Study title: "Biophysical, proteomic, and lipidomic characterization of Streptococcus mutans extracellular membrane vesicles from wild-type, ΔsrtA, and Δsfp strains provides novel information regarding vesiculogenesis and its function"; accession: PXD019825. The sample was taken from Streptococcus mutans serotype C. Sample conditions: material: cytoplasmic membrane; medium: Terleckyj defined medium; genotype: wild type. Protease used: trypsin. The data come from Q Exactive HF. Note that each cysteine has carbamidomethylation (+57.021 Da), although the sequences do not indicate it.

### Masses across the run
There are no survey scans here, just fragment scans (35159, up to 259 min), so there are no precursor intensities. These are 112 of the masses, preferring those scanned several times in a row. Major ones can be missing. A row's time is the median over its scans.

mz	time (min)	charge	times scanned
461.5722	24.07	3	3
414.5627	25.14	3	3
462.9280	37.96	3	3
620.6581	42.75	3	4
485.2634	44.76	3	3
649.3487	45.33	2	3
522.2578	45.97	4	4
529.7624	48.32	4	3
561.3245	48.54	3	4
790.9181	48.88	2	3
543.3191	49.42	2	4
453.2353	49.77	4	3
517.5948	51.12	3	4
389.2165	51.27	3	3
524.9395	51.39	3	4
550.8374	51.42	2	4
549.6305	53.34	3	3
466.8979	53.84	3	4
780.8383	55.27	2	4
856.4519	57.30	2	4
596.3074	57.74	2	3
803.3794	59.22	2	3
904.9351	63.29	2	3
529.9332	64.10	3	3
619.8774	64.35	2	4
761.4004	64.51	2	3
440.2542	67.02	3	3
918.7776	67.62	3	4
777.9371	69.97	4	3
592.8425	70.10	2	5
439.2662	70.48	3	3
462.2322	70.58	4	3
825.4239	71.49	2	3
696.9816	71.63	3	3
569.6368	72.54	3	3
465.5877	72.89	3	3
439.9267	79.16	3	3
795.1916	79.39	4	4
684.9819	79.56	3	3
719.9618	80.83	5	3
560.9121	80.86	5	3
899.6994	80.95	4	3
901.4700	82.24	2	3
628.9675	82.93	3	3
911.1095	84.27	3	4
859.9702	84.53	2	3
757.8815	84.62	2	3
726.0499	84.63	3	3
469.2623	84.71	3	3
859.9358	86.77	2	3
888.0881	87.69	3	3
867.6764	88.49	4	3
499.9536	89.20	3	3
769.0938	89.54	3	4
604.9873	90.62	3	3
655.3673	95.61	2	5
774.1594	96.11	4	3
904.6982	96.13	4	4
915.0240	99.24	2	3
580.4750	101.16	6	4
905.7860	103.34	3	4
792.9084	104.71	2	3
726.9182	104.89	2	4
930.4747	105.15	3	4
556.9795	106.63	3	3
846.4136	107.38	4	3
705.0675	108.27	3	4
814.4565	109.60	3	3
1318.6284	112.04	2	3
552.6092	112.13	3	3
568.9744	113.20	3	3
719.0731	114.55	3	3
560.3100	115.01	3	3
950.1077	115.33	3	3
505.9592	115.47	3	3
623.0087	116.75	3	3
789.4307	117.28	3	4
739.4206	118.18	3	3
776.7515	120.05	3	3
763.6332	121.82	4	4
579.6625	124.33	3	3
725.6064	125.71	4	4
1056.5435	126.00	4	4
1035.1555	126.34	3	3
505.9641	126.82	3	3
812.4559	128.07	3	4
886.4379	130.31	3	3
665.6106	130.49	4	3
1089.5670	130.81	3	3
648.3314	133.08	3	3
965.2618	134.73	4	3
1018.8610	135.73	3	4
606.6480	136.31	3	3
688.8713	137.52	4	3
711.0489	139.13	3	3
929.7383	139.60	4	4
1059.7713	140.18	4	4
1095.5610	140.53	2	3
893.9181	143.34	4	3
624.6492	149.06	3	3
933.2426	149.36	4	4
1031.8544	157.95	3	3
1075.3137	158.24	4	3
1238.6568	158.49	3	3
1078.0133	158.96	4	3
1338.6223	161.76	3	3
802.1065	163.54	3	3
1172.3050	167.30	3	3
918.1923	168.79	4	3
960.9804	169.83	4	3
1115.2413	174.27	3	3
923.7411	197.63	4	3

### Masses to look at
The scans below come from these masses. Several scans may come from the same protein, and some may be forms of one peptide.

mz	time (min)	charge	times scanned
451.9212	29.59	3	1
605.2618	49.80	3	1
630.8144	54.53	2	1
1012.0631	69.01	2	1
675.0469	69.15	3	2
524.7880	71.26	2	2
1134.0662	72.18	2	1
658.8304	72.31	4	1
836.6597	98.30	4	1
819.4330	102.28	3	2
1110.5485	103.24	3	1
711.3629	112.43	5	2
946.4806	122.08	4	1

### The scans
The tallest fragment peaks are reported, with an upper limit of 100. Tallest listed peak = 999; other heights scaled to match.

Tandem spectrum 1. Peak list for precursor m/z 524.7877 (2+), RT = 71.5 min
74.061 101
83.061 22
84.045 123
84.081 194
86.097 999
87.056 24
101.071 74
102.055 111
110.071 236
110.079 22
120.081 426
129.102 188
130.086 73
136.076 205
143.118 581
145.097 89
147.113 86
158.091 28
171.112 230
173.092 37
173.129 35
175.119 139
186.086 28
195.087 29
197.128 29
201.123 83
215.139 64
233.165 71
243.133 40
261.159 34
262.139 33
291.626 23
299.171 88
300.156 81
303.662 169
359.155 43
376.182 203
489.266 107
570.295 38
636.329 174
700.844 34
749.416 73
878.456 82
Proposed sequence: GLELFINDK
Estimated confidence: confident, 99%
Alternative assignments: none close
Marked peaks:
- y1, 147.113
- y2, 262.139
- y3, 376.182
- y4, 489.266
- y5, 636.329
- y6, 749.416
- y7, 878.456
- b2, 171.112
- b3, 300.156
- y1-H2O, 129.102
- y1-NH3, 130.086
- y3-NH3, 359.155
- a2, 143.118
- internal-LE-CO, 215.139
- internal-LF-CO, 233.165
- internal-LE, 243.133
- internal-LF, 261.159
- imm E-H2O, 84.045
- imm K-NH3, 84.081
- imm L/I, 86.097
- imm N, 87.056
- imm E, 102.055
- imm F, 120.081

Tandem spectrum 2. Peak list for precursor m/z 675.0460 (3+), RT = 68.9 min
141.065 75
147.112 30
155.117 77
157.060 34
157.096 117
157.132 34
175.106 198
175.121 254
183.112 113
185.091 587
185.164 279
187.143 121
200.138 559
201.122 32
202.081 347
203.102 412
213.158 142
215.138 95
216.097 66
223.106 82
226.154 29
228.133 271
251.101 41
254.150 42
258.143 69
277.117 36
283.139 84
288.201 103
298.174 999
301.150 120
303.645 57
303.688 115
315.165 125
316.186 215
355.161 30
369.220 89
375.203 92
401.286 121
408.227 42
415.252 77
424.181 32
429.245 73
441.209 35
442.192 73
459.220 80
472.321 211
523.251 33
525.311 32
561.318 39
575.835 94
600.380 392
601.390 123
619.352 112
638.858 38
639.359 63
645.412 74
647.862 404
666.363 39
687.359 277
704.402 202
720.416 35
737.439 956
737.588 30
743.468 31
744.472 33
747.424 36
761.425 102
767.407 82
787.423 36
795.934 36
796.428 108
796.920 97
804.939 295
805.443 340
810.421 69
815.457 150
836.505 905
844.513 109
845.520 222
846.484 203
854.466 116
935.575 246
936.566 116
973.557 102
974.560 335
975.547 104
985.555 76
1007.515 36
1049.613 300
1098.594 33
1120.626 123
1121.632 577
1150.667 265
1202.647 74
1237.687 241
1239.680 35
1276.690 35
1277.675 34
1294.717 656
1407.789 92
Proposed sequence: TTLVSNLGSTNVVHQALIR
Estimated confidence: confident, 99%
Alternative assignments: none close
Marked peaks:
- y1, 175.121
- y2, 288.201
- y3, 401.286
- y4, 472.321
- y5, 600.380
- y6, 737.439
- y6²⁺, 369.220
- y7, 836.505
- y8, 935.575
- y9, 1049.613
- y9²⁺, 525.311
- y10, 1150.667
- y10²⁺, 575.835
- y11, 1237.687
- y11²⁺, 619.352
- y12, 1294.717
- y12²⁺, 647.862
- y13, 1407.789
- y13²⁺, 704.402
- y14²⁺, 761.425
- y15²⁺, 804.939
- y16²⁺, 854.466
- b2, 203.102
- b3, 316.186
- b4, 415.252
- y6-NH3, 720.416
- y12-NH3, 1277.675
- y12-H2O²⁺, 638.858
- y15-H2O²⁺, 795.934
- y15-NH3²⁺, 796.428
- b2-H2O, 185.091
- b3-H2O, 298.174
- b15-H2O²⁺, 767.407
- a2, 175.106
- internal-LV-CO, 185.164
- internal-TL-CO, 187.143
- internal-NL-CO, 200.138
- internal-SN, 202.081
- internal-LV, 213.158
- internal-TL, 215.138
- internal-TN, 216.097
- internal-NL, 228.133
- internal-LGS, 258.143
- internal-VSN-H2O, 283.139
- internal-VSN, 301.150
- internal-SNL, 315.165
- y15²⁺ iso1, 805.443

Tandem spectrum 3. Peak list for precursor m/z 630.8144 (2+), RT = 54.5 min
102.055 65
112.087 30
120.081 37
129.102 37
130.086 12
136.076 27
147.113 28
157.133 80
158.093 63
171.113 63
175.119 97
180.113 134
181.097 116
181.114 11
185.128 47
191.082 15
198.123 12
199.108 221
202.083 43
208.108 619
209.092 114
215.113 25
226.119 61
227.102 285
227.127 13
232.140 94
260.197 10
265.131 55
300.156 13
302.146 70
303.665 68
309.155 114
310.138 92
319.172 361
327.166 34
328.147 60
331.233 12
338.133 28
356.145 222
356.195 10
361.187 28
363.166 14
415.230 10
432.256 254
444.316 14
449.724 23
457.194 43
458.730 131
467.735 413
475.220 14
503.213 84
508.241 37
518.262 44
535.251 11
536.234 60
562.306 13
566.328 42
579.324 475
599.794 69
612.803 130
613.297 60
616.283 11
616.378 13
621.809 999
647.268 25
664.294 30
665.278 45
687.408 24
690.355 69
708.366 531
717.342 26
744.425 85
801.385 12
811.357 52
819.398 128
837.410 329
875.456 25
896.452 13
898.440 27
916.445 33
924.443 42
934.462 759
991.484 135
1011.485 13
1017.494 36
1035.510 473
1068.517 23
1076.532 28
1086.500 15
Proposed sequence: QPTPEEFISGR
Estimated confidence: confident, 99%
Alternative assignments: none close
Marked peaks:
- y1, 175.119
- y2, 232.140
- y3, 319.172
- y4, 432.256
- y5, 579.324
- y6, 708.366
- y7, 837.410
- y8, 934.462
- y8²⁺, 467.735
- y9, 1035.510
- y9²⁺, 518.262
- b2, 226.119
- b3, 327.166
- b10, 1086.500
- y1-NH3, 158.093
- y2-NH3, 215.113
- y3-NH3, 302.146
- y4-NH3, 415.230
- y6-H2O, 690.355
- y7-H2O, 819.398
- y8-H2O, 916.445
- y8-H2O²⁺, 458.730
- y9-H2O, 1017.494
- b2-H2O, 208.108
- b2-NH3, 209.092
- b3-H2O, 309.155
- b3-NH3, 310.138
- b5-H2O, 535.251
- b5-NH3, 536.234
- b6-H2O, 664.294
- b6-NH3, 665.278
- b7-H2O, 811.357
- b8-H2O, 924.443
- b9-H2O, 1011.485
- a2, 198.123
- prec-H2O²⁺, 621.809
- internal-PT-CO, 171.113
- internal-PT-H2O, 181.097
- internal-PT, 199.108
- internal-PE, 227.102
- internal-TPE, 328.147
- internal-PEE-H2O, 338.133
- internal-PEE, 356.145
- internal-TPEE, 457.194
- internal-PEEF, 503.213
- imm E, 102.055
- imm R-NH3, 112.087
- imm F, 120.081

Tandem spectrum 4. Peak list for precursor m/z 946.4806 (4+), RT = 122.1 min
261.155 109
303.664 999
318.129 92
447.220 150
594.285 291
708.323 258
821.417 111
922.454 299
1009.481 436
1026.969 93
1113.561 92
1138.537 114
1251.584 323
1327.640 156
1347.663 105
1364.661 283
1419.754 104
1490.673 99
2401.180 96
Proposed sequence: unassigned

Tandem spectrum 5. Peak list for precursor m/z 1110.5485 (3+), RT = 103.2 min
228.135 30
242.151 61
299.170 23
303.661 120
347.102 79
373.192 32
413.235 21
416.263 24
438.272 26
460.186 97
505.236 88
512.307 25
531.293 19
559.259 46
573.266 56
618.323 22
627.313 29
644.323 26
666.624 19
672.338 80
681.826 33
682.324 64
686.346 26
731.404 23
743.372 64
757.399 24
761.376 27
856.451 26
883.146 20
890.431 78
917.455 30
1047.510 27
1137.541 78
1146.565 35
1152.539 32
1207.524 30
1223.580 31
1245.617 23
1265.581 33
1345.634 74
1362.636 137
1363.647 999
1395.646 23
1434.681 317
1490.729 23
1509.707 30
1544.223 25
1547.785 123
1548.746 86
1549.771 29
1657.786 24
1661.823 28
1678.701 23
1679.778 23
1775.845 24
Proposed sequence: IQSYDLTILEDNKHFFPPYDASMVVNNR via the M+3 peak
Estimated confidence: tentative, 55%
Alternative assignments: none close
Marked peaks:
- y11, 1265.581
- y12, 1362.636
- y12²⁺, 681.826
- y13, 1509.707
- b2, 242.151
- b23²⁺, 1363.647
- y12-NH3, 1345.634
- y15-H2O, 1775.845
- y25-H2O²⁺, 1490.729
- b8-NH3, 917.455
- b21-H2O²⁺, 1245.617
- y12²⁺ iso1, 682.324

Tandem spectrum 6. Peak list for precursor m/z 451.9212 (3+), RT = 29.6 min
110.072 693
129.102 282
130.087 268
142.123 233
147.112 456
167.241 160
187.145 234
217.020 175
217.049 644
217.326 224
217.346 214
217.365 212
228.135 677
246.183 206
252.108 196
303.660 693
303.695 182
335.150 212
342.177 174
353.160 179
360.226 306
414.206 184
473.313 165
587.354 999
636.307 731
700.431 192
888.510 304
Proposed sequence: LTNHSTINLNVK
Estimated confidence: confident, 99%
Alternative assignments: none close
Marked peaks:
- y1, 147.112
- y2, 246.183
- y3, 360.226
- y4, 473.313
- y5, 587.354
- y6, 700.431
- y8, 888.510
- y1-H2O, 129.102
- y1-NH3, 130.087
- b6-H2O, 636.307
- a2, 187.145
- internal-IN, 228.135
- internal-NH, 252.108
- internal-TNH-H2O, 335.150
- internal-NLN, 342.177
- internal-TNH, 353.160
- imm H, 110.072

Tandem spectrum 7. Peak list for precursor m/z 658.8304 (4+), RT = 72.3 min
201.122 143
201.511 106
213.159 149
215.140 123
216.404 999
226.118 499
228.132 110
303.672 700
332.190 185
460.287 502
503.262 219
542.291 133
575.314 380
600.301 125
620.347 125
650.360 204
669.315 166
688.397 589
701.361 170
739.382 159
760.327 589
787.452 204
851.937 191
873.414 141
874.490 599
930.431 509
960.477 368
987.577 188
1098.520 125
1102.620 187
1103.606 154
Proposed sequence: AGDKLDCLGPQGNGFDLSVIDKGQK
Estimated confidence: confident, 99%
Alternative assignments: none close
Marked peaks:
- y3, 332.190
- y4, 460.287
- y5, 575.314
- y6, 688.397
- y7, 787.452
- y8, 874.490
- y9, 987.577
- y10, 1102.620
- y14²⁺, 739.382
- y16²⁺, 851.937
- b6, 600.301
- b7, 760.327
- b8, 873.414
- b9, 930.431
- internal-LS, 201.122
- internal-VI, 213.159
- internal-PQ, 226.118

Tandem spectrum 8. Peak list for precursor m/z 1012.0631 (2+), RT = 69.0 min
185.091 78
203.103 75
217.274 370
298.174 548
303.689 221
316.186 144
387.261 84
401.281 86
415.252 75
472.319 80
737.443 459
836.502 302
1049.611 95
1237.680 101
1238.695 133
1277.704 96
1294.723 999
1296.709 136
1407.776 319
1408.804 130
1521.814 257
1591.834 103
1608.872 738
The same neutral mass as scan 2, at another charge and at about the same time. Recurring here: that scan's y3, y4, y6, y7, y9, y11, y12 and y13.
Proposed sequence: TTLVSNLGSTNVVHQALIR
Estimated confidence: fairly confident, 90%
Alternative assignments: none close
Marked peaks:
- y3, 401.281
- y4, 472.319
- y6, 737.443
- y7, 836.502
- y9, 1049.611
- y11, 1237.680
- y12, 1294.723
- y13, 1407.776
- y14, 1521.814
- y15, 1608.872
- b2, 203.103
- b3, 316.186
- b4, 415.252
- y12-NH3, 1277.704
- y15-NH3, 1591.834
- b2-H2O, 185.091
- b3-H2O, 298.174

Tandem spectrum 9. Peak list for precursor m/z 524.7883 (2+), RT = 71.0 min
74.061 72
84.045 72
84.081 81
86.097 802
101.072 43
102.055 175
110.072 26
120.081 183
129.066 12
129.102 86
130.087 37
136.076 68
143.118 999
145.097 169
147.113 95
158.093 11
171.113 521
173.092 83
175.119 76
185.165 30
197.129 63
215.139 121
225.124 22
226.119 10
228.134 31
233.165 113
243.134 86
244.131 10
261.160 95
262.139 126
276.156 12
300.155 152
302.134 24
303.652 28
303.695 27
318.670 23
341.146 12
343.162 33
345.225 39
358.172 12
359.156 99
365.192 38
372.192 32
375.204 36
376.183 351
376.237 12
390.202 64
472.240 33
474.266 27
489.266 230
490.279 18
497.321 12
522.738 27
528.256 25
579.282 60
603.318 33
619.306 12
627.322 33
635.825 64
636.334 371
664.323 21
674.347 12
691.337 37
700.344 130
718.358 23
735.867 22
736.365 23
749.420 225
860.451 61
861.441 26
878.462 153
Same precursor as scan 1. The peaks in common include scan 1's b3, y1, y2, y3, y4, y5, y6 and y7.
Proposed sequence: GLELFINDK
Estimated confidence: confident, 99%
Alternative assignments: none close
Marked peaks:
- y1, 147.113
- y2, 262.139
- y3, 376.183
- y4, 489.266
- y5, 636.334
- y5²⁺, 318.670
- y6, 749.420
- y7, 878.462
- b2, 171.113
- b3, 300.155
- y1-H2O, 129.102
- y1-NH3, 130.087
- y2-H2O, 244.131
- y3-H2O, 358.172
- y3-NH3, 359.156
- y4-NH3, 472.240
- y5-NH3, 619.306
- y7-H2O, 860.451
- y7-NH3, 861.441
- a2, 143.118
- internal-LE-CO, 215.139
- internal-LE-H2O, 225.124
- internal-IN, 228.134
- internal-LF-CO, 233.165
- internal-LE, 243.134
- internal-LF, 261.160
- internal-IND, 343.162
- internal-ELF-H2O, 372.192
- internal-FIN, 375.204
- internal-ELF, 390.202
- imm E-H2O, 84.045
- imm K-NH3, 84.081
- imm L/I, 86.097
- imm E, 102.055
- imm F, 120.081

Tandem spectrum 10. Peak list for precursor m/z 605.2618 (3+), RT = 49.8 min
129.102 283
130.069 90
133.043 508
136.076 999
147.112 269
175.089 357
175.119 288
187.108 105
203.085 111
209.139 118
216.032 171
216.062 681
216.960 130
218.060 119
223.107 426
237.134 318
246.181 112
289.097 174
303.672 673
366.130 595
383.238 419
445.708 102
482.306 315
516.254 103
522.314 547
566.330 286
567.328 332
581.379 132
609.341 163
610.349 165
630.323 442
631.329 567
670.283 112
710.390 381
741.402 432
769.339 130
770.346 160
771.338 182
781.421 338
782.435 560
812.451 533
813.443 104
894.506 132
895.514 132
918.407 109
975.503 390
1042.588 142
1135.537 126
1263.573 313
Proposed sequence: MACGMGACYACVVHVK
Estimated confidence: confident, 99%
Alternative assignments: none close
Marked peaks:
- y1, 147.112
- y2, 246.181
- y3, 383.238
- y4, 482.306
- y5, 581.379
- y6, 741.402
- y7, 812.451
- y8, 975.503
- y9, 1135.537
- y11, 1263.573
- b2, 203.085
- y1-H2O, 129.102
- a2, 175.089
- internal-ACG, 289.097
- imm C(cam), 133.043
- imm Y, 136.076
Probable second peptide in the scan: FPQCHVFIATSPIHR, 3+, precursor 603.98. Ions: y1 175.119, y4 522.314, y5 609.341, y6 710.390, b6 769.339, y8 894.506

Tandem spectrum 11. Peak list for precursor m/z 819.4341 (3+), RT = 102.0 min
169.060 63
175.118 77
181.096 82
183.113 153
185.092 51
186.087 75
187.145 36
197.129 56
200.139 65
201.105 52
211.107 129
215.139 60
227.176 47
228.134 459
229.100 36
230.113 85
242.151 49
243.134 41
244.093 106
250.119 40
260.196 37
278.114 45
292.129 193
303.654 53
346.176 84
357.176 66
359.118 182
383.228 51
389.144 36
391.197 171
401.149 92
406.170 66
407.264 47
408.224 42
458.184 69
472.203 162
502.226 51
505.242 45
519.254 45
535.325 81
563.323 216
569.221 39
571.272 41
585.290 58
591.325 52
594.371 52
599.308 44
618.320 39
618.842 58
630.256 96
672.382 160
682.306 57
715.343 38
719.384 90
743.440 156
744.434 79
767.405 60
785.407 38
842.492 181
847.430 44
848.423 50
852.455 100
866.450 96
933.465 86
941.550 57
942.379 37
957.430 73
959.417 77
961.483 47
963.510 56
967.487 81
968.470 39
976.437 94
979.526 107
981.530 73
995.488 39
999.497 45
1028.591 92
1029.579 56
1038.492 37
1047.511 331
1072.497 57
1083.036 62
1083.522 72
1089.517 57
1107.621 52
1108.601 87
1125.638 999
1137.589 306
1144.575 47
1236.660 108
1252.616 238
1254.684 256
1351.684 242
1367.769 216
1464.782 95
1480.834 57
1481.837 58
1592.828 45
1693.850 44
Proposed sequence: LNYQVDDQLLEPSVVAHQFLK
Estimated confidence: confident, 99%
Alternative assignments: none close
Marked peaks:
- y2, 260.196
- y3, 407.264
- y4, 535.325
- y5, 672.382
- y7, 842.492
- y8, 941.550
- y9, 1028.591
- y10, 1125.638
- y10²⁺, 563.323
- y11, 1254.684
- y12, 1367.769
- y13, 1480.834
- b2, 228.134
- b3, 391.197
- b4, 519.254
- b5, 618.320
- b8, 976.437
- b9, 1089.517
- b17²⁺, 961.483
- y10-H2O, 1107.621
- y10-NH3, 1108.601
- y11-H2O, 1236.660
- y11-H2O²⁺, 618.842
- b2-NH3, 211.107
- b4-NH3, 502.226
- b6-H2O, 715.343
- b8-NH3, 959.417
- b9-NH3, 1072.497
- a2, 200.139
- internal-PS, 185.092
- internal-LE-CO, 215.139
- internal-LL, 227.176
- internal-QL, 242.151
- internal-LE, 243.134
- internal-DQ, 244.093
- internal-NY-CO, 250.119
- internal-NY, 278.114
- internal-YQ, 292.129
- internal-DQL, 357.176
- internal-DDQ, 359.118
- internal-PSVV, 383.228
- internal-NYQ, 406.170
- internal-QVDD, 458.184
- internal-DDQL, 472.203
- internal-NYQV, 505.242
- internal-PSVVAH, 591.325
- y13 iso1, 1481.837

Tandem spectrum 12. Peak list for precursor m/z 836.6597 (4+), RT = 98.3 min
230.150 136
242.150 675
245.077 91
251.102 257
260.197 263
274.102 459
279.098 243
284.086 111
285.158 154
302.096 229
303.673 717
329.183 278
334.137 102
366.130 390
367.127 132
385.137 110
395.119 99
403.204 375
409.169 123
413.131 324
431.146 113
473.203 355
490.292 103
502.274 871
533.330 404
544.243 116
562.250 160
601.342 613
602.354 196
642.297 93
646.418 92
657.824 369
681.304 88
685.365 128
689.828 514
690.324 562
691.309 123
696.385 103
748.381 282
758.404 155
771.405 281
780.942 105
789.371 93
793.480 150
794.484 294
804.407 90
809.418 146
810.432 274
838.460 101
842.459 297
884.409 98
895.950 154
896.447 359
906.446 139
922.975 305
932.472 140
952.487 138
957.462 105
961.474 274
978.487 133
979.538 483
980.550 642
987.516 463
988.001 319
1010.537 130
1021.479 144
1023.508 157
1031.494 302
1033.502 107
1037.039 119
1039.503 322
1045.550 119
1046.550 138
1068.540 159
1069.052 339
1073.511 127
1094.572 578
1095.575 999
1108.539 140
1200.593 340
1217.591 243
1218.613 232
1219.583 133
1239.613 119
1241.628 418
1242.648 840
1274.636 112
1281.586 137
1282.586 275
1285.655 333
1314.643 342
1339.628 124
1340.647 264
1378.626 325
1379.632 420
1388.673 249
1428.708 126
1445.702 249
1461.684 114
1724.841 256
Proposed sequence: IQSYDLTILEDNKHFFPPYDASM(ox)VVNNR via the M+1 peak
Estimated confidence: leaning, 75%
Alternative assignments: IQSYDLTILEDN(deam)KHFFPPYDASM(ox)VVNNR - doubtful, 15%
A deamidated peptide is hard to tell from a heavier isotope of the unmodified one.
Marked peaks for the first candidate:
- y3, 403.204
- y4, 502.274
- y5, 601.342
- y6, 748.381
- y8, 906.446
- y9, 1021.479
- y11, 1281.586
- y12, 1378.626
- y12²⁺, 689.828
- b2, 242.150
- b3, 329.183
- y11-CH4SO, 1217.591
- y12-CH4SO, 1314.643
- y12-CH4SO²⁺, 657.824
- y12-NH3²⁺, 681.304
- b12-NH3, 1388.673
- y12²⁺ iso1, 690.324
- y11 iso1, 1282.586
- y12 iso1, 1379.632

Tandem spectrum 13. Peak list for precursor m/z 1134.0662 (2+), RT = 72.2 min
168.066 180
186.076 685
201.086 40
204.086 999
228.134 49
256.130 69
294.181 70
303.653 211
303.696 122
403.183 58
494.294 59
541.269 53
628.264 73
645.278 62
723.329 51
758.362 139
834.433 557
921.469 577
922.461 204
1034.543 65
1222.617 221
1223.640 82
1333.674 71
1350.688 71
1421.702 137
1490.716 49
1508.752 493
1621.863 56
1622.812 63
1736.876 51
Proposed sequence: no reliable match

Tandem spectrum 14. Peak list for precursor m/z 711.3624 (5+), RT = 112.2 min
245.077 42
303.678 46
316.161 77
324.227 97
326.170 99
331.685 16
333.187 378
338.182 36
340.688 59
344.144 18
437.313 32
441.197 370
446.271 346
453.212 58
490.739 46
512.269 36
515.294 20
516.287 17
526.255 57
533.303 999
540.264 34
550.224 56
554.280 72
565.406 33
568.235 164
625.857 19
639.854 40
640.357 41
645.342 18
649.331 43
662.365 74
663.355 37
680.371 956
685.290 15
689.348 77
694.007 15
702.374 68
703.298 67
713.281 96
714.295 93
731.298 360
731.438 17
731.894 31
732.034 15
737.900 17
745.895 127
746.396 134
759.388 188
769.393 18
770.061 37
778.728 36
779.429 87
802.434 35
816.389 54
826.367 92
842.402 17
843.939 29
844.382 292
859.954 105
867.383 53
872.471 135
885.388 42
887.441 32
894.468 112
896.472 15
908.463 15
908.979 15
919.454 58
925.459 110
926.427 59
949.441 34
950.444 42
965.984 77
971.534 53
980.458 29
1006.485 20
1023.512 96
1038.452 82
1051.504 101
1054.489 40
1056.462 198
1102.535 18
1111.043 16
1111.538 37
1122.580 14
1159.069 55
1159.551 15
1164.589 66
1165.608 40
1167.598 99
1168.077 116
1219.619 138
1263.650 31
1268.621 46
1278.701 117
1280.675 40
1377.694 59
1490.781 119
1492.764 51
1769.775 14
Proposed sequence: not identified

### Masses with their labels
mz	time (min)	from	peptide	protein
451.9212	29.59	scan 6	LTNHSTINLNVK	TcaA 4th domain-containing protein (Q8DVI6)
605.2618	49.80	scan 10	MACGMGACYACVVHVK	pyrK
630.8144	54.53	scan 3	QPTPEEFISGR	TcaA 4th domain-containing protein (Q8DVI6)
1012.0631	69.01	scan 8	TTLVSNLGSTNVVHQALIR	Osmoprotectant ABC transporter substrate-binding protein (A0AAX1K1X3)
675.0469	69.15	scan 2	TTLVSNLGSTNVVHQALIR	Osmoprotectant ABC transporter substrate-binding protein (A0AAX1K1X3)
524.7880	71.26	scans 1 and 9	GLELFINDK	TcaA 4th domain-containing protein (Q8DVI6)
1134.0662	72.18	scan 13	unknown	-
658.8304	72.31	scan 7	AGDKLDCLGPQGNGFDLSVIDKGQK	pyrK
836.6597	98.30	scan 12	IQSYDLTILEDNKHFFPPYDASM(ox)VVNNR via the M+1 peak (uncertain)	Osmoprotectant ABC transporter substrate-binding protein (A0AAX1K1X3)
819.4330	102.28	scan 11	LNYQVDDQLLEPSVVAHQFLK	Osmoprotectant ABC transporter substrate-binding protein (A0AAX1K1X3)
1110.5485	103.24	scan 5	IQSYDLTILEDNKHFFPPYDASMVVNNR via the M+3 peak (uncertain)	Osmoprotectant ABC transporter substrate-binding protein (A0AAX1K1X3), if the peptide is right
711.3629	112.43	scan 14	unknown	-
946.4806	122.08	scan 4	unknown	-

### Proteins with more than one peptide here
- Scans 1, 3, 6 and 9: 3 peptides of TcaA 4th domain-containing protein (SMU_502, Q8DVI6). These scans cover residues 109-119, 268-276 and 319-330 of its 566 residues.
- Scans 2, 8, 11 and 12: 3 peptides of Osmoprotectant ABC transporter substrate-binding protein (IGS65_007395, A0AAX1K1X3). These scans cover residues 67-85, 227-254 and 281-301 of its 311 residues. Scan 5 may belong here too.
- Scans 7 and 10: 2 peptides of Dihydroorotate dehydrogenase B (NAD(+)), electron transfer subunit (pyrK, Q8DTU9). These scans cover residues 84-108 and 218-233 of its 258 residues.